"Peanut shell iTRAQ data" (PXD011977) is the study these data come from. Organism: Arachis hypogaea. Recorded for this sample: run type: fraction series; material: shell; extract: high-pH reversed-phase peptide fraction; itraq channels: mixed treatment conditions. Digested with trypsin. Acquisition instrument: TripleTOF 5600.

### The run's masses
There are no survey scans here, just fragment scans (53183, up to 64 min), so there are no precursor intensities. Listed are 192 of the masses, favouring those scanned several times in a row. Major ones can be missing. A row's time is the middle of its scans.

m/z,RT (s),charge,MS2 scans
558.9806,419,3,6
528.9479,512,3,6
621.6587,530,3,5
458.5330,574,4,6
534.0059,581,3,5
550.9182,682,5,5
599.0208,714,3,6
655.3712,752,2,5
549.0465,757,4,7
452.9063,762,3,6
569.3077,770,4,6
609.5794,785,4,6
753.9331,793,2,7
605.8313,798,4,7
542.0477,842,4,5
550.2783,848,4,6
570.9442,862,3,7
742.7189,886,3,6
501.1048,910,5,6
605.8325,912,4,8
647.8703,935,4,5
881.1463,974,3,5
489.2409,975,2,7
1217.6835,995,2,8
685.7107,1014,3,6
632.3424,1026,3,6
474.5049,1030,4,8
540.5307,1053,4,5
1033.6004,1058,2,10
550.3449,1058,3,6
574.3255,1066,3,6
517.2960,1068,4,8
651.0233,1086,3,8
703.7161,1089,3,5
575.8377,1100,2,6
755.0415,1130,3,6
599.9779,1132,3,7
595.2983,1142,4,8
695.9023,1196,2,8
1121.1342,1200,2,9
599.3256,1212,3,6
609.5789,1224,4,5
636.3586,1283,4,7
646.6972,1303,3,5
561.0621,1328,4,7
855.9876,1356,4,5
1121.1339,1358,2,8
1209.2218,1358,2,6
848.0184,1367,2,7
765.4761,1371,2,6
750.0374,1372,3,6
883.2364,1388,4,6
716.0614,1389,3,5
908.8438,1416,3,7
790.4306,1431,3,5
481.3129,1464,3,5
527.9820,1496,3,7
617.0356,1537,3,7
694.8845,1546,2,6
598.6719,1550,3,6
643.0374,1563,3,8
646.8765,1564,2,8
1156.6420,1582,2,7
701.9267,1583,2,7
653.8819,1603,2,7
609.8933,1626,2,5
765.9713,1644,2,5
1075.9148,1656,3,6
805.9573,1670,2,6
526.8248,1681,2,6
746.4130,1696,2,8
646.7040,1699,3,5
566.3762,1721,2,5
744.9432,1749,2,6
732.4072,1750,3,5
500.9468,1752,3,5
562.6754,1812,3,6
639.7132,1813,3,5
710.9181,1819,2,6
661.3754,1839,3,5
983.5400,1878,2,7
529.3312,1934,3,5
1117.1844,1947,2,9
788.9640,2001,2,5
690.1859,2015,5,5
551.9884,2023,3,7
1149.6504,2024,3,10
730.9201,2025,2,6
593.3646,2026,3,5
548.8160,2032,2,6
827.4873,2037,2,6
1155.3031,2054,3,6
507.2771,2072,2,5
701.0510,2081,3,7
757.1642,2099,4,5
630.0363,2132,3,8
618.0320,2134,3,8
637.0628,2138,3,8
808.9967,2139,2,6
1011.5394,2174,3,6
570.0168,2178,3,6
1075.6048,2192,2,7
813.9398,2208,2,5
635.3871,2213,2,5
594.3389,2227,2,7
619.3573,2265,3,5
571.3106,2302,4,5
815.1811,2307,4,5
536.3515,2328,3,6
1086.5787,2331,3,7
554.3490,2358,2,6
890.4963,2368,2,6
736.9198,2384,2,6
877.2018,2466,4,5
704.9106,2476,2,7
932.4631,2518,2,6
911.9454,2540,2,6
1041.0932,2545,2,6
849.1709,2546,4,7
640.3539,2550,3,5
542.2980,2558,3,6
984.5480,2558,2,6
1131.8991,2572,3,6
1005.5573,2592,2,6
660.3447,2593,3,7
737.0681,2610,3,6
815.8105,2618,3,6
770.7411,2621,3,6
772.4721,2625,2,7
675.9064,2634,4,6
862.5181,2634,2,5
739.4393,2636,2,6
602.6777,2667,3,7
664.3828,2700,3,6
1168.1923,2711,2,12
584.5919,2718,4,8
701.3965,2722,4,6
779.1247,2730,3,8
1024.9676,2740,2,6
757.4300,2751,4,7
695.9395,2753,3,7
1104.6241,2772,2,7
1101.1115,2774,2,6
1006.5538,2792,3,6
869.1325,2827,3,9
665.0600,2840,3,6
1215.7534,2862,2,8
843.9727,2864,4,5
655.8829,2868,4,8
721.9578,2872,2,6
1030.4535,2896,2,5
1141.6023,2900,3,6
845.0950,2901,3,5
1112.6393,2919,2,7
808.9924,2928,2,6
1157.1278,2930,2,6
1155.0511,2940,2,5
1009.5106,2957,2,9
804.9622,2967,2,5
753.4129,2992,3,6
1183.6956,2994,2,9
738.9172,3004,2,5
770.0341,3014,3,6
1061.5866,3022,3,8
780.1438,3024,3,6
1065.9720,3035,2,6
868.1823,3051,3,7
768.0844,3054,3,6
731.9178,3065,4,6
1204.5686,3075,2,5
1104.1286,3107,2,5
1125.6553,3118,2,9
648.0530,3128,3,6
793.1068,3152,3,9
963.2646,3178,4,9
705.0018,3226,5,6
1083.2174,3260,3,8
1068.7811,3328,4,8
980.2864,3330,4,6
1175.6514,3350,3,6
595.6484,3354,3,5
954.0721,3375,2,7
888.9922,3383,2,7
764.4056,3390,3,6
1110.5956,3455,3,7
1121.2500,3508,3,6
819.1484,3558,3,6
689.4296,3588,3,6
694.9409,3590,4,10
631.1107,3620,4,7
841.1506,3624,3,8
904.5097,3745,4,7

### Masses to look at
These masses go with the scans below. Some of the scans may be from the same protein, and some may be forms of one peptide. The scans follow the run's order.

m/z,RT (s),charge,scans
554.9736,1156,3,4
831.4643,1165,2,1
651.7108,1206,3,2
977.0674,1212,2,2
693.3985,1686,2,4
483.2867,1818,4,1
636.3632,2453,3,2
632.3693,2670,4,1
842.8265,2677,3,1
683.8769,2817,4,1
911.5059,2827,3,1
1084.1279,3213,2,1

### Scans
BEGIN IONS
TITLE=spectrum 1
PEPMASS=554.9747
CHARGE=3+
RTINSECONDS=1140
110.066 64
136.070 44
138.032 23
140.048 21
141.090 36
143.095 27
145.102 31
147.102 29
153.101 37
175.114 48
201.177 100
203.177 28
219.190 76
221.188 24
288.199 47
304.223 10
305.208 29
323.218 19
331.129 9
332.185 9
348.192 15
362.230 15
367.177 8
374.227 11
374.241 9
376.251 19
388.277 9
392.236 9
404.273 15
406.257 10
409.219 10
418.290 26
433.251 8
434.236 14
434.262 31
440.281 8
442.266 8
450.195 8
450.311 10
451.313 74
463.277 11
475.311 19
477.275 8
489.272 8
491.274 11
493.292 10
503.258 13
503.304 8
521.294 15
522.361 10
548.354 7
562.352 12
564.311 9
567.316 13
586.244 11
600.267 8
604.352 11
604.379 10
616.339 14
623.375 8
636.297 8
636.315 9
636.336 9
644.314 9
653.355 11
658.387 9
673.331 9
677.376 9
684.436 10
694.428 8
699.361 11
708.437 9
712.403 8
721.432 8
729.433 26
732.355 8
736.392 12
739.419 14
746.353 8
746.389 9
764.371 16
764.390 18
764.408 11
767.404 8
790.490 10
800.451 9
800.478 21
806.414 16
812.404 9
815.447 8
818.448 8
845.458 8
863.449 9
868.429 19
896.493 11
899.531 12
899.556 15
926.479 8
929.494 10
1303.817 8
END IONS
Proposed peptide: (itraq8)-ESN(deam)QVALNVDLR (prob. 0.80)
Source protein: type I protein arginine methyltransferase (Ahy_A04g020799, A0A445DIK1), if the peptide is right
Fragment matches: 288.199 [y2]; 406.257 [a1]; 434.262 [b1]; 493.292 [a2]; 521.294 [b2]; 616.339 [y5]; 636.315 [b3]; 712.403 [y6-NH3]; 729.433 [y6]; 746.353 [b4-H2O]; 764.371 [b4]; 800.451 [y7]; 863.449 [b5]; 899.531 [y8]

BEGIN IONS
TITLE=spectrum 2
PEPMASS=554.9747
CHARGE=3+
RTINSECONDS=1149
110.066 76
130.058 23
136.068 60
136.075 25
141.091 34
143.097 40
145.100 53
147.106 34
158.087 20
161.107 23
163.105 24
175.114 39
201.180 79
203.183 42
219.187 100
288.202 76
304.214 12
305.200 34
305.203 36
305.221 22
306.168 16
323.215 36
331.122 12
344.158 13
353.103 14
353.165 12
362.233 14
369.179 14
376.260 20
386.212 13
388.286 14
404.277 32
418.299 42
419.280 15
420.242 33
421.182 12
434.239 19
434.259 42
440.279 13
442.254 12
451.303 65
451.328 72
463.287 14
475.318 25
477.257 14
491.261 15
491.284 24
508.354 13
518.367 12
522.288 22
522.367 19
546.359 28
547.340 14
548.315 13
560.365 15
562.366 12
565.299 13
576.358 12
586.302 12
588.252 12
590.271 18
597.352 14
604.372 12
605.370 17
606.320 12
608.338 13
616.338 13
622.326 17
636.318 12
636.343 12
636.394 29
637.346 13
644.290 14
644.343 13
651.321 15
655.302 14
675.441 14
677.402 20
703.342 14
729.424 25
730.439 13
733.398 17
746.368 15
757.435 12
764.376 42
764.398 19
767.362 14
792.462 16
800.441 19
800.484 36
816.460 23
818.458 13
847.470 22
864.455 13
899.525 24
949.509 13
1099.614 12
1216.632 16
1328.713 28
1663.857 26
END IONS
Proposed peptide: (itraq8)-ESN(deam)QVALNVDLR (prob. 0.55)
Source protein: type I protein arginine methyltransferase (Ahy_A04g020799, A0A445DIK1), if the peptide is right
Fragment matches: 288.202 [y2]; 434.259 [b1]; 606.320 [y11-H2O++]; 616.338 [y5]; 636.318 [b3]; 729.424 [y6]; 746.368 [b4-H2O]; 764.376 [b4]; 899.525 [y8]

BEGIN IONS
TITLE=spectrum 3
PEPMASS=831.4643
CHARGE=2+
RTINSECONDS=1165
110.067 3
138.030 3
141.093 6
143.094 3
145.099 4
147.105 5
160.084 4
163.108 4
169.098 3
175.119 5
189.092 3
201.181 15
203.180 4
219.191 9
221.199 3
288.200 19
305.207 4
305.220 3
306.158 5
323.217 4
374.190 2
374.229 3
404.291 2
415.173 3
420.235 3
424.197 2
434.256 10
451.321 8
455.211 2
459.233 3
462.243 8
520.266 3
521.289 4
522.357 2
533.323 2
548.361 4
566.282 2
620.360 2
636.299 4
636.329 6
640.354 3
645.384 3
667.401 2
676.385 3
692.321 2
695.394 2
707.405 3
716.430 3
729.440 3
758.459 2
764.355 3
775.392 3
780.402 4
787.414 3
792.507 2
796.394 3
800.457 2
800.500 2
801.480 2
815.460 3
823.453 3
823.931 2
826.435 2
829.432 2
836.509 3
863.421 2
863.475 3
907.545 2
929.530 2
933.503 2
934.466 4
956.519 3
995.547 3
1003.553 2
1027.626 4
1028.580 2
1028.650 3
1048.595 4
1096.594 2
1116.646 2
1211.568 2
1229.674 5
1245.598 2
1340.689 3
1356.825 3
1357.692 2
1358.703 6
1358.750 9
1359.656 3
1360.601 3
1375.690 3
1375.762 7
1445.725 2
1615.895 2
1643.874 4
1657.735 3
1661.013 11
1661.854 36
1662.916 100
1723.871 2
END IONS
Proposed peptide: (itraq8)-ESNQVALNVDLR (prob. 0.90)
Source protein: type I protein arginine methyltransferase (Ahy_A04g020799, A0A445DIK1)
Fragment matches: 175.119 [y1]; 288.200 [y2]; 434.256 [b1]; 521.289 [b2]; 729.440 [y6]; 800.457 [y7]; 933.503 [b6]; 1028.580 [b7-H2O]; 1357.692 [b10-NH3]

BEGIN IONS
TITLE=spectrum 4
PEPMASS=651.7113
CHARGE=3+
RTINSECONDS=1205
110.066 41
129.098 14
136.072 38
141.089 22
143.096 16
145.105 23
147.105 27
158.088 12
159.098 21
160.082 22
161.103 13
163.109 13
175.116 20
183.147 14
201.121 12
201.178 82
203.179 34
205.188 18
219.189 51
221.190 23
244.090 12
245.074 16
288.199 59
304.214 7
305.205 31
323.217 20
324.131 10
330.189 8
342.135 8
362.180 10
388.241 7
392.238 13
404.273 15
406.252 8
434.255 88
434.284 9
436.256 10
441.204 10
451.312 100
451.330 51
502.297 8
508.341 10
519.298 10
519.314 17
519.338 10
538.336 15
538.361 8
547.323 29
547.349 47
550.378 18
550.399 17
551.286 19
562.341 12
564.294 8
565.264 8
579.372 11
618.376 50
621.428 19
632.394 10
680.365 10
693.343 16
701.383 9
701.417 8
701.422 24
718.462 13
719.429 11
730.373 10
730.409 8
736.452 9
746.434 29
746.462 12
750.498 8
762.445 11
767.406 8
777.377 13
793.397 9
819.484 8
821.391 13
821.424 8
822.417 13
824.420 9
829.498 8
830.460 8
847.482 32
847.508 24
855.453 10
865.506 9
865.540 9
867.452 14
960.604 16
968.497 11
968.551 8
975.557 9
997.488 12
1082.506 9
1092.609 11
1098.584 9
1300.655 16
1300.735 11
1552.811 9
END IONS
Proposed peptide: (itraq8)-ELATQIQDEAVK(itraq8) (prob. 0.99)
Source protein: RNA helicase (Ahy_A01g000500, A0A445EKL2)
Fragment matches: 434.255 [b1]; 434.284 [y1-NH3]; 451.312 [y1]; 519.338 [a2]; 547.349 [b2]; 550.378 [y2]; 618.376 [b3]; 621.428 [y3]; 701.417 [b4-H2O]; 719.429 [b4]; 819.484 [a5]; 830.460 [b5-NH3]; 847.482 [b5]; 865.506 [y5]; 975.557 [y6-H2O]

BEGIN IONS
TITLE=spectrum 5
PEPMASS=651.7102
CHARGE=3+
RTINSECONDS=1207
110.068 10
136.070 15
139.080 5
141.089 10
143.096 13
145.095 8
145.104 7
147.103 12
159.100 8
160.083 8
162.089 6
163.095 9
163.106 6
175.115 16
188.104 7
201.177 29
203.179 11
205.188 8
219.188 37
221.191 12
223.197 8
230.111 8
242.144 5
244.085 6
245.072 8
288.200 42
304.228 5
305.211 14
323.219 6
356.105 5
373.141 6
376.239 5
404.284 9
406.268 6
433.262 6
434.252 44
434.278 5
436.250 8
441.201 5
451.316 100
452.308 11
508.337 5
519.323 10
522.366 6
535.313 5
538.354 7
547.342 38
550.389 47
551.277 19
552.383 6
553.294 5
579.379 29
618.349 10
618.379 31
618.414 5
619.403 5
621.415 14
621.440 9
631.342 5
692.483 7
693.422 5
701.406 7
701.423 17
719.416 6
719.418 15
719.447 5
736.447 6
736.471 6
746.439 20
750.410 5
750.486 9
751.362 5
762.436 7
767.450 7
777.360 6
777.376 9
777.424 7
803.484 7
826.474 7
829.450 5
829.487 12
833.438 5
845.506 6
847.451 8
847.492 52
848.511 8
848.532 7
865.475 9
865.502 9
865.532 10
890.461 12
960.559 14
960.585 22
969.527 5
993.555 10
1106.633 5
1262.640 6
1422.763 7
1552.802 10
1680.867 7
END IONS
Same precursor as scan 4 and at about the same time. Shared peaks include that scan's b2, b3, b4, b5, y1, y2, y3 and y5.
Proposed peptide: (itraq8)-ELATQIQDEAVK(itraq8) (prob. 0.99)
Source protein: RNA helicase (Ahy_A01g000500, A0A445EKL2)
Fragment matches: 305.211 [cleaved tag]; 406.268 [a1]; 434.252 [b1]; 451.316 [y1]; 547.342 [b2]; 550.389 [y2]; 618.379 [b3]; 621.415 [y3]; 701.406 [b4-H2O]; 719.418 [b4]; 829.487 [b5-H2O]; 847.492 [b5]; 865.502 [y5]; 960.559 [b6]; 993.555 [y6]; 1106.633 [y7]

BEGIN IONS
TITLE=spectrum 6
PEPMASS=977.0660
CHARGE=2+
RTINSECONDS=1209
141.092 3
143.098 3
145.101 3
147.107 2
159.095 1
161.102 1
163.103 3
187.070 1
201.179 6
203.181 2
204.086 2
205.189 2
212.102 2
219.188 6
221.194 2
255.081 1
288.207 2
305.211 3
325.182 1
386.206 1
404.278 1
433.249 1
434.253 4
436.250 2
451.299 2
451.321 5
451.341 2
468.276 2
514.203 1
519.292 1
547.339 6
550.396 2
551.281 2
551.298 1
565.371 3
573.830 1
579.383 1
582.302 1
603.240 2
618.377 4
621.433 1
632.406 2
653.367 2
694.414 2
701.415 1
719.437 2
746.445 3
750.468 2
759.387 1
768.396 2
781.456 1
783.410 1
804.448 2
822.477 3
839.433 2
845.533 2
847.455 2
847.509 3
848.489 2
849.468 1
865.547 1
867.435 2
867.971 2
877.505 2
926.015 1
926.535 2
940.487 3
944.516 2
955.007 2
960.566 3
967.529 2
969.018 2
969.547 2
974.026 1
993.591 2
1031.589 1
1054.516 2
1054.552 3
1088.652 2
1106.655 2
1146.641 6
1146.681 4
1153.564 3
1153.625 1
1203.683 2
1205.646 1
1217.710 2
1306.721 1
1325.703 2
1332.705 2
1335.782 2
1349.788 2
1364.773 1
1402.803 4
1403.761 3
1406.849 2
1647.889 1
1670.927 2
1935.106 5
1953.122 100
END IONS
The same neutral mass as scan 4, at another charge and at about the same time. Recurring here: that scan's b1, b2, b3, b4, y1 and y3.
Proposed peptide: (itraq8)-ELATQIQDEAVK(itraq8) (prob. 0.90)
Source protein: RNA helicase (Ahy_A01g000500, A0A445EKL2)
Fragment matches: 434.253 [b1]; 451.321 [y1]; 547.339 [b2]; 550.396 [y2]; 618.377 [b3]; 621.433 [y3]; 701.415 [b4-H2O]; 719.437 [b4]; 750.468 [y4]; 848.489 [y5-NH3]; 960.566 [b6]; 1088.652 [b7]; 1106.655 [y7]; 1203.683 [b8]; 1332.705 [b9]; 1403.761 [b10]; 1953.122 [precursor]

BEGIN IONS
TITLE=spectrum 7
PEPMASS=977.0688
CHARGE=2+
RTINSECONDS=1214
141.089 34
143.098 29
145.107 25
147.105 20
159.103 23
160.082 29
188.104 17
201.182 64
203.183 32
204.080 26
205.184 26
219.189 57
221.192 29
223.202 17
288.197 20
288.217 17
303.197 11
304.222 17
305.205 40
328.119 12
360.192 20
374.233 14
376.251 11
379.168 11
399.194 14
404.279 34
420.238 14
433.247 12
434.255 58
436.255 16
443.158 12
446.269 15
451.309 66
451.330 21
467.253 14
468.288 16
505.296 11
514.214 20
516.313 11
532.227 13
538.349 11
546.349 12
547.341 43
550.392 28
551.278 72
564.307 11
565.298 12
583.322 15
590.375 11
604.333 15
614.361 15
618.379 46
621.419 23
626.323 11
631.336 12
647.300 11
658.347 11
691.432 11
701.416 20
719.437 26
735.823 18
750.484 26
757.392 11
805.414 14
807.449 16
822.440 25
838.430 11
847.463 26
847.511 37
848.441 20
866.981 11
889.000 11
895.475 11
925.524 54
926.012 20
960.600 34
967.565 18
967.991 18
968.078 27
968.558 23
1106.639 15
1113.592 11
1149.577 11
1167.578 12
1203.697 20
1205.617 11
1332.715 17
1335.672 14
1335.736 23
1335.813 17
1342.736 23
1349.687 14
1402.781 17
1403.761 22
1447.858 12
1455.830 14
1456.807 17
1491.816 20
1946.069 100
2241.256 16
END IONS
The same precursor as scan 6 and at about the same time. The peaks in common include scan 6's b2, b3, b4, b9, y1, y2, y3 and y7.
Proposed peptide: (itraq8)-ELATQIQDEAVK(itraq8) (prob. 0.99)
Source protein: RNA helicase (Ahy_A01g000500, A0A445EKL2)
Fragment matches: 434.255 [b1]; 451.309 [y1]; 547.341 [b2]; 550.392 [y2]; 590.375 [a3]; 618.379 [b3]; 621.419 [y3]; 691.432 [a4]; 701.416 [b4-H2O]; 719.437 [b4]; 968.558 [precursor-NH3++]; 1106.639 [y7]; 1332.715 [b9]; 1335.736 [y9]

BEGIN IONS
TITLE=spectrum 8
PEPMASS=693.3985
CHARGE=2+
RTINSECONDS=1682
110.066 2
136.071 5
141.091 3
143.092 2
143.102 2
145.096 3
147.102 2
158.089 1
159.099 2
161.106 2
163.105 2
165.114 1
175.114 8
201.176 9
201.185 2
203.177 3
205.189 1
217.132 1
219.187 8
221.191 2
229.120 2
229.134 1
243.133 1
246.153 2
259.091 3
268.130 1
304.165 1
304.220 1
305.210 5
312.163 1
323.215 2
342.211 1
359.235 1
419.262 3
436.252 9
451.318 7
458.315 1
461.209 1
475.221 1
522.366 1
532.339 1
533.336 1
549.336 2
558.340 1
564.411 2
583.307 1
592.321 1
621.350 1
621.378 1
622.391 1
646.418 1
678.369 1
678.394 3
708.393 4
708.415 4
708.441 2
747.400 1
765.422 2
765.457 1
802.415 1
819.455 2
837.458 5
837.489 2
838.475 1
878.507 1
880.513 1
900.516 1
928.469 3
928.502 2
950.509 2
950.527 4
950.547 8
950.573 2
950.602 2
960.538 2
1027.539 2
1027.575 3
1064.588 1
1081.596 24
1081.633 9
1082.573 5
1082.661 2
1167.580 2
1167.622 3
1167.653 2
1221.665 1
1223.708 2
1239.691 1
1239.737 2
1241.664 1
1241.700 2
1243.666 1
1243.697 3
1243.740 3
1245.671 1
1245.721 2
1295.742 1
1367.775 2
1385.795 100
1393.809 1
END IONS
Proposed peptide: (itraq8)-MLESYVIAR (prob. 0.90)
Source protein: type I protein arginine methyltransferase (Ahy_A04g020799, A0A445DIK1)
Fragment matches: 229.134 [y2-NH3]; 246.153 [y2]; 305.210 [cleaved tag]; 342.211 [y3-NH3]; 359.235 [y3]; 436.252 [b1]; 458.315 [y4]; 549.336 [b2]; 621.378 [y5]; 678.369 [b3]; 708.415 [y6]; 747.400 [b4-H2O]; 765.422 [b4]; 837.458 [y7]; 928.469 [b5]; 950.527 [y8]; 1027.539 [b6]

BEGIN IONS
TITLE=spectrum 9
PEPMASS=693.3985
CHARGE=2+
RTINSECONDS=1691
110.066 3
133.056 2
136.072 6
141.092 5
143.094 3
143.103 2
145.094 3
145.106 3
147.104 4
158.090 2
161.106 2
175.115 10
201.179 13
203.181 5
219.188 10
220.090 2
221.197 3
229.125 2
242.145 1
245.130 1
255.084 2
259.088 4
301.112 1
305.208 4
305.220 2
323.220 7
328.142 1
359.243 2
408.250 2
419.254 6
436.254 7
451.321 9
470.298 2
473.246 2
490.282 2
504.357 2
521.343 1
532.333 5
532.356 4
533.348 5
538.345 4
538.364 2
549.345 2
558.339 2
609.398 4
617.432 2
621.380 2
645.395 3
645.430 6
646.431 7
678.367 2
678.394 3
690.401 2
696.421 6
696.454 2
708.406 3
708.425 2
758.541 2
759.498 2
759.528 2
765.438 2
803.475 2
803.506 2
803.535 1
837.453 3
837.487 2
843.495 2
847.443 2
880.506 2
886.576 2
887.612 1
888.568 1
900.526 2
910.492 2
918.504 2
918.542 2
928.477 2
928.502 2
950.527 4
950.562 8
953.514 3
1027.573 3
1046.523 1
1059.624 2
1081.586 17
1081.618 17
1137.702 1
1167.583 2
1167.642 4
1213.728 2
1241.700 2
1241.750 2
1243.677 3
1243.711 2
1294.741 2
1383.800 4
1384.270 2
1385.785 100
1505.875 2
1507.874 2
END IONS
Same precursor as scan 8 and at about the same time. The peaks in common include that scan's b2, b3, b5, y3, y5, y6, y7 and y8.
Proposed peptide: (itraq8)-MLESYVIAR (prob. 0.90)
Source protein: type I protein arginine methyltransferase (Ahy_A04g020799, A0A445DIK1)
Fragment matches: 158.090 [y1-NH3]; 359.243 [y3]; 408.250 [a1]; 436.254 [b1]; 521.343 [a2]; 549.345 [b2]; 621.380 [y5]; 678.367 [b3]; 690.401 [y6-H2O]; 708.406 [y6]; 837.453 [y7]; 928.477 [b5]; 950.527 [y8]; 1385.785 [precursor]

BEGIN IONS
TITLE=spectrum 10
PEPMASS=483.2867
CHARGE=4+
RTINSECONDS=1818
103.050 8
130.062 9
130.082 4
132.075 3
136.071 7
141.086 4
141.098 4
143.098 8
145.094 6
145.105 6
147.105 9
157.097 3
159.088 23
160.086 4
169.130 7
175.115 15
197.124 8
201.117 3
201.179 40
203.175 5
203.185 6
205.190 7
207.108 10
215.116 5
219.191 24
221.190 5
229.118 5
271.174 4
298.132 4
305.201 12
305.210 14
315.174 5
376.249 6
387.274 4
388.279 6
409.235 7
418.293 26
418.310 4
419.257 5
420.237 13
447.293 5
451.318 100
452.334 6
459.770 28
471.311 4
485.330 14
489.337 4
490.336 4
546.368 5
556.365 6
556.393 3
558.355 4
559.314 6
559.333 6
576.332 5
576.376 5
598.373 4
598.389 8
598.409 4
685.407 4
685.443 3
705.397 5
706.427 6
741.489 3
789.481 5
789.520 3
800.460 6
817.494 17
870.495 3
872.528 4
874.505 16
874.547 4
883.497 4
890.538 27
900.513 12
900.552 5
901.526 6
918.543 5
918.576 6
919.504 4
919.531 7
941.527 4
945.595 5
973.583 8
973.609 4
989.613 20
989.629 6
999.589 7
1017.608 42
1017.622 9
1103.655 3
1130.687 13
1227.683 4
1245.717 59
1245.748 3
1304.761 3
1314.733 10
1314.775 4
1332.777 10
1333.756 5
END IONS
Proposed peptide: (itraq8)-DRLQTVIDSFK(itraq8) (prob. 0.99)
Source protein: PsbP C-terminal domain-containing protein (Ahy_A04g017221, A0A445DAB3)
Fragment matches: 420.237 [b1]; 451.318 [y1]; 459.770 [b5++]; 559.314 [b2-NH3]; 576.332 [b2]; 598.389 [y2]; 685.407 [y3]; 800.460 [y4]; 817.494 [b4]; 890.538 [a5]; 900.513 [b5-H2O]; 918.543 [b5]; 989.613 [a6]; 999.589 [b6-H2O]; 1017.608 [b6]; 1130.687 [b7]; 1227.683 [b8-H2O]; 1245.717 [b8]; 1314.733 [b9-H2O]

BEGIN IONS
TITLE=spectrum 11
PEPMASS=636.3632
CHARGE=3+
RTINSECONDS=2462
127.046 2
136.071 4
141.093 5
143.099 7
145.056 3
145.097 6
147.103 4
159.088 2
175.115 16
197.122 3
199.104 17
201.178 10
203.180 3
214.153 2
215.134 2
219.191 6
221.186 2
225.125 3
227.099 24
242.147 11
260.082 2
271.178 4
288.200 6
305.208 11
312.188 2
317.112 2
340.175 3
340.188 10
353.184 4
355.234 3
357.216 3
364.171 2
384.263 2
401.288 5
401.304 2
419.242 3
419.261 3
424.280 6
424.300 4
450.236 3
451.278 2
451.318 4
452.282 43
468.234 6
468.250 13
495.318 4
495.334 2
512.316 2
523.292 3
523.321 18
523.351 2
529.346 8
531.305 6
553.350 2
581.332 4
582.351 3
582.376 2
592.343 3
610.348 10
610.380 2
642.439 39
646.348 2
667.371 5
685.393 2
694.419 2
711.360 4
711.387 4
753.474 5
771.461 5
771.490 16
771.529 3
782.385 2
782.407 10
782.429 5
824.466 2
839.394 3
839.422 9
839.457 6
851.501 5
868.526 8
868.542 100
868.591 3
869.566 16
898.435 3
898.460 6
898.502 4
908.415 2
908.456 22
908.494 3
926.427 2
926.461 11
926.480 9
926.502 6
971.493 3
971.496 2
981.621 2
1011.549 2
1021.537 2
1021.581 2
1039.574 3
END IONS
Proposed peptide: (itraq8)-FASGDGSLPELQILR (prob. 0.99)
Source protein: type I protein arginine methyltransferase (Ahy_A04g020799, A0A445DIK1)
Fragment matches: 271.178 [y2-NH3]; 288.200 [y2]; 317.112 [int SGDG]; 340.188 [int LPE]; 355.234 [int LQI]; 384.263 [y3-NH3]; 401.288 [y3]; 424.280 [a1]; 452.282 [b1]; 495.318 [a2]; 512.316 [y4-NH3]; 523.321 [b2]; 529.346 [y4]; 581.332 [int PELQI]; 582.351 [a3]; 592.343 [b3-H2O]; 610.348 [b3]; 642.439 [y5]; 667.371 [b4]; 694.419 [int PELQIL]; 753.474 [y6-H2O]; 771.461 [y6]; 782.407 [b5]; 839.422 [b6]; 851.501 [y7-NH3]; 868.526 [y7]; 898.460 [a7]; 908.456 [b7-H2O]; 926.461 [b7]; 981.621 [y8]; 1021.537 [b8-H2O]

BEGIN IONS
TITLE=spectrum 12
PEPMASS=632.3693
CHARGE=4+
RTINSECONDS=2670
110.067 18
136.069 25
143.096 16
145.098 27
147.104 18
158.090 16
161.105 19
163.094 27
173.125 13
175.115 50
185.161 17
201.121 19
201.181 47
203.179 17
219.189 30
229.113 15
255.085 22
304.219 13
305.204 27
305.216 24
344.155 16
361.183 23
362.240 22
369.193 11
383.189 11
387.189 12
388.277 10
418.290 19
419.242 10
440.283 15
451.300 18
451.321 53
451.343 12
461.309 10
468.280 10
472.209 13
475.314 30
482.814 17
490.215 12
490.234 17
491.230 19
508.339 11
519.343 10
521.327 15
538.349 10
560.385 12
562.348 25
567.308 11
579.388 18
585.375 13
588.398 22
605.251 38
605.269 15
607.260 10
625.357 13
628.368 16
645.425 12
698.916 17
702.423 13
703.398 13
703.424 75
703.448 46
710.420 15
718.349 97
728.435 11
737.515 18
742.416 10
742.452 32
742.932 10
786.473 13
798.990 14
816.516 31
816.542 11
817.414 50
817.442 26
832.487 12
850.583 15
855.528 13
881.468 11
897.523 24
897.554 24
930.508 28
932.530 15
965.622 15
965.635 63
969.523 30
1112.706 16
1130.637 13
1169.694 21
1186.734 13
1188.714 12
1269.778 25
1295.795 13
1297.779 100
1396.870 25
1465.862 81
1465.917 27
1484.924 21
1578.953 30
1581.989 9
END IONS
Proposed peptide: (itraq8)-K(itraq8)IDFGQVSLLVLDEADR (prob. 0.99)
Source protein: RNA helicase (Ahy_A01g000500, A0A445EKL2)
Fragment matches: 158.090 [y1-NH3]; 305.216 [cleaved tag]; 344.155 [y3-NH3]; 361.183 [y3]; 472.209 [y4-H2O]; 490.234 [y4]; 605.251 [y5]; 698.916 [b7++]; 718.349 [y6]; 737.515 [b1]; 742.452 [b8++]; 798.990 [b9++]; 817.414 [y7]; 850.583 [b2]; 855.528 [b10++]; 930.508 [y8]; 965.622 [b3]; 1112.706 [b4]; 1169.694 [b5]; 1269.778 [a6]; 1297.779 [b6]; 1465.862 [b8-H2O]; 1578.953 [b9-H2O]

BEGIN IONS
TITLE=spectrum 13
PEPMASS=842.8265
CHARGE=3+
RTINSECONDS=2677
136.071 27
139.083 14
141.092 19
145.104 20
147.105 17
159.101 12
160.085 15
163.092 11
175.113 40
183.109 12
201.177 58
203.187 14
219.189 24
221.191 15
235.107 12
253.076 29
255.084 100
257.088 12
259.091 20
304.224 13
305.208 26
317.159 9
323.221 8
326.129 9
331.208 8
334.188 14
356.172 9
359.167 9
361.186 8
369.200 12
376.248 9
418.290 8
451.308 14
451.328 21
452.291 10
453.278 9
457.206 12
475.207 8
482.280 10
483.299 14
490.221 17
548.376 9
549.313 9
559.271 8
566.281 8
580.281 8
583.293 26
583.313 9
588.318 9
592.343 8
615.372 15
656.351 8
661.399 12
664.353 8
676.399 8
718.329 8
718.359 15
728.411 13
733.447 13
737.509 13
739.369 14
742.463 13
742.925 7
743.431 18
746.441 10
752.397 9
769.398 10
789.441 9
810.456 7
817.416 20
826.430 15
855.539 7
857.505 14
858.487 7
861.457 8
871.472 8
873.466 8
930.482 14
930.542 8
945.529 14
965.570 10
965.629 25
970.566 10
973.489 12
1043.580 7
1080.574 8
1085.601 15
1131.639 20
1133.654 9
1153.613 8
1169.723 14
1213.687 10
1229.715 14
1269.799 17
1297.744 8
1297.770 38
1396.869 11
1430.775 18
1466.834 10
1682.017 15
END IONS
Same neutral mass as scan 12, at another charge and at about the same time. Recurring here: that scan's b1, b3, b6, b10++, y3 and y7.
Proposed peptide: (itraq8)-K(itraq8)IDFGQVSLLVLDEADR (prob. 0.90)
Source protein: RNA helicase (Ahy_A01g000500, A0A445EKL2)
Fragment matches: 361.186 [y3]; 490.221 [y4]; 718.329 [y6]; 733.447 [b8-H2O++]; 737.509 [b1]; 817.416 [y7]; 855.539 [b10++]; 930.482 [y8]; 965.629 [b3]; 1043.580 [y9]; 1169.723 [b5]; 1297.770 [b6]; 1396.869 [b7]; 1466.834 [b8-NH3]

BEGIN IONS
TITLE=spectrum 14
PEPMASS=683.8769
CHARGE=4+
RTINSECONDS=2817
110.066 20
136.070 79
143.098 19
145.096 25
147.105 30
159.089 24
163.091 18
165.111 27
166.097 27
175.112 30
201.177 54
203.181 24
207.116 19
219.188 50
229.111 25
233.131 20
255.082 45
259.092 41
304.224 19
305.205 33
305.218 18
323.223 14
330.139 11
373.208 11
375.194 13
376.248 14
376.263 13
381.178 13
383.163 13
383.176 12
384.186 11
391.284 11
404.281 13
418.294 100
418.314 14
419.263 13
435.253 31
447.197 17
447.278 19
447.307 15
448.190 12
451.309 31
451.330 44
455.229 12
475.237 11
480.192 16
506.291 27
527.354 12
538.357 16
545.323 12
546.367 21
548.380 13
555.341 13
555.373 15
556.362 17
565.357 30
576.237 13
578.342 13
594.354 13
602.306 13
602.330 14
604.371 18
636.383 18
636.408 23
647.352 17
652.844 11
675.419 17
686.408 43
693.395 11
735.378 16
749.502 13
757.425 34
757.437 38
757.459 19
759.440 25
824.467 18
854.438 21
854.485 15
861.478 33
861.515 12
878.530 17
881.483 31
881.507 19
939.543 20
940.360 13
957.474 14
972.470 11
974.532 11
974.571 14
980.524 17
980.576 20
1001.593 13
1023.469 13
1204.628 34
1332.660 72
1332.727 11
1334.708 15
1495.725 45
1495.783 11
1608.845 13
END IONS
Proposed peptide: (itraq8)-IHMAPFSDEYLFVEIANK(itraq8) (prob. 0.99)
Source protein: type I protein arginine methyltransferase (Ahy_A04g020799, A0A445DIK1)
Fragment matches: 418.294 [b1]; 527.354 [a2]; 565.357 [y2]; 602.306 [b8++]; 636.408 [y3]; 686.408 [b3]; 757.437 [b4]; 854.485 [b5]; 861.515 [y5-NH3]; 878.530 [y5]; 1332.660 [b9]; 1495.725 [b10]

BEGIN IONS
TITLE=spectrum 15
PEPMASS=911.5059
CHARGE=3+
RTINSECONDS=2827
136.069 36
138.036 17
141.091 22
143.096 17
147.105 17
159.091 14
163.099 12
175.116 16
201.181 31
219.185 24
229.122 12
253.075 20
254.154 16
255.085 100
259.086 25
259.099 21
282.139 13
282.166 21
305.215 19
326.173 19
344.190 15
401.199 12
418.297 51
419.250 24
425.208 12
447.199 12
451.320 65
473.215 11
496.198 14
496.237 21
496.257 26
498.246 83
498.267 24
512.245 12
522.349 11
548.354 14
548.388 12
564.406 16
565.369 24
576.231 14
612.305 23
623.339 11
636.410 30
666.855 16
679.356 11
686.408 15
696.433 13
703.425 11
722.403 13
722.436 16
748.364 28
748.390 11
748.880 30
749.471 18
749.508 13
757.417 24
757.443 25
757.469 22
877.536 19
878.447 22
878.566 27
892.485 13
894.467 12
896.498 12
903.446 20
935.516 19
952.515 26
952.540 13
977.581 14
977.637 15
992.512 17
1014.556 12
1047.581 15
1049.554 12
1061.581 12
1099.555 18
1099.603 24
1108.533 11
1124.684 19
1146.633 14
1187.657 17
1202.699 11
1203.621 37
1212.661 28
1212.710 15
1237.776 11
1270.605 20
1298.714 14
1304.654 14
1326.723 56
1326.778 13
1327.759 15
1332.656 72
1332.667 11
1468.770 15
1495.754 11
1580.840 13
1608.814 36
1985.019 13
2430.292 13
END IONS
Same neutral mass as scan 14, at another charge and at about the same time. The peaks in common include that scan's b1, b3, b4, b9, b10, y2 and y3.
Proposed peptide: (itraq8)-IHMAPFSDEYLFVEIANK(itraq8) (prob. 0.99)
Source protein: type I protein arginine methyltransferase (Ahy_A04g020799, A0A445DIK1)
Fragment matches: 305.215 [cleaved tag]; 418.297 [b1]; 451.320 [y1]; 565.369 [y2]; 576.231 [int PFSDE]; 636.410 [y3]; 686.408 [b3]; 748.364 [b10++]; 749.471 [y4]; 757.443 [b4]; 878.447 [b12++]; 977.581 [y6]; 992.512 [b14++]; 1124.684 [y7]; 1203.621 [b8]; 1237.776 [y8]; 1332.656 [b9]; 1495.754 [b10]; 1608.814 [b11]

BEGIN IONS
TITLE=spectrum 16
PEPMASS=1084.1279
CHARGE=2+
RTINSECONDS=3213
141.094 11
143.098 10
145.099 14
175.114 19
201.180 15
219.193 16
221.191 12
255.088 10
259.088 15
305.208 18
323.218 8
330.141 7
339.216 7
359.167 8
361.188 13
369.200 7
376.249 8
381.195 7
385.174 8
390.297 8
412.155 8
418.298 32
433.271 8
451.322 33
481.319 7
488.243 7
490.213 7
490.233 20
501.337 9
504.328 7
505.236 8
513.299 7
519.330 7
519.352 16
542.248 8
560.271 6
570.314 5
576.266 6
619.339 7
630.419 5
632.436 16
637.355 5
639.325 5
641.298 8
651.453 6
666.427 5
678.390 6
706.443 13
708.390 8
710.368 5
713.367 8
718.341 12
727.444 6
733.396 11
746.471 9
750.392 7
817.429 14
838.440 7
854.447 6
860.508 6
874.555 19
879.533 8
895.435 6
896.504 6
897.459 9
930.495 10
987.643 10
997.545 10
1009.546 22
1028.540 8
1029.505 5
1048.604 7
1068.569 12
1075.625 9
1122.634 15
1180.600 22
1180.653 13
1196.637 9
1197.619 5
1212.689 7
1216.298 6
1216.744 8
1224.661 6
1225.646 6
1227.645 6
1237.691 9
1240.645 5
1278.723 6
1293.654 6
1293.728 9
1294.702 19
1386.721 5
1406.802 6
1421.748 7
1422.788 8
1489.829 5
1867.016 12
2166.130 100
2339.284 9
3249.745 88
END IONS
Proposed peptide: (itraq8)-ITLNQISYLVLDEADR (prob. 0.99)
Source protein: a variant or close relative of RNA helicase (Ahy_A01g000500, A0A445EKL2)
Fragment matches: 361.188 [y3]; 390.297 [a1]; 418.298 [b1]; 490.233 [y4]; 501.337 [b2-H2O]; 519.352 [b2]; 632.436 [b3]; 718.341 [y6]; 746.471 [b4]; 817.429 [y7]; 874.555 [b5]; 930.495 [y8]; 1180.600 [y10]; 1237.691 [b8]; 1293.654 [y11]; 1421.748 [y12]

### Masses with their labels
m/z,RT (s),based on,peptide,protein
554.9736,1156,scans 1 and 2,(itraq8)-ESN(deam)QVALNVDLR (uncertain),"type I protein arginine methyltransferase (A0A445DIK1), if the peptide is right"
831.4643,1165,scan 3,(itraq8)-ESNQVALNVDLR,type I protein arginine methyltransferase (A0A445DIK1)
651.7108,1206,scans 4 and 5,(itraq8)-ELATQIQDEAVK(itraq8),RNA helicase (A0A445EKL2)
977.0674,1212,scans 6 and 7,(itraq8)-ELATQIQDEAVK(itraq8),RNA helicase (A0A445EKL2)
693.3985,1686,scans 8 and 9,(itraq8)-MLESYVIAR,type I protein arginine methyltransferase (A0A445DIK1)
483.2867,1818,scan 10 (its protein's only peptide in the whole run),(itraq8)-DRLQTVIDSFK(itraq8),PsbP C-terminal domain-containing protein (A0A445DAB3) (rests on one peptide)
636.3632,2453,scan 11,(itraq8)-FASGDGSLPELQILR,type I protein arginine methyltransferase (A0A445DIK1)
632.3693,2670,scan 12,(itraq8)-K(itraq8)IDFGQVSLLVLDEADR,RNA helicase (A0A445EKL2)
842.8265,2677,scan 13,(itraq8)-K(itraq8)IDFGQVSLLVLDEADR,RNA helicase (A0A445EKL2)
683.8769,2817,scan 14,(itraq8)-IHMAPFSDEYLFVEIANK(itraq8),type I protein arginine methyltransferase (A0A445DIK1)
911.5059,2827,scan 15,(itraq8)-IHMAPFSDEYLFVEIANK(itraq8),type I protein arginine methyltransferase (A0A445DIK1)
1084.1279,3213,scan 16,(itraq8)-ITLNQISYLVLDEADR,a variant or close relative of RNA helicase (A0A445EKL2)

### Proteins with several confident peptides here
- Scans 3, 8, 9, 11, 14 and 15: 4 peptides of type I protein arginine methyltransferase (Ahy_A04g020799, A0A445DIK1). These scans cover residues 45-71, 278-286 and 303-320 of its 550 residues. Scans 1 and 2 may belong here too.
- Scans 4, 5, 6, 7, 12, 13 and 16: 3 peptides of RNA helicase (Ahy_A01g000500, A0A445EKL2) or of its close relatives.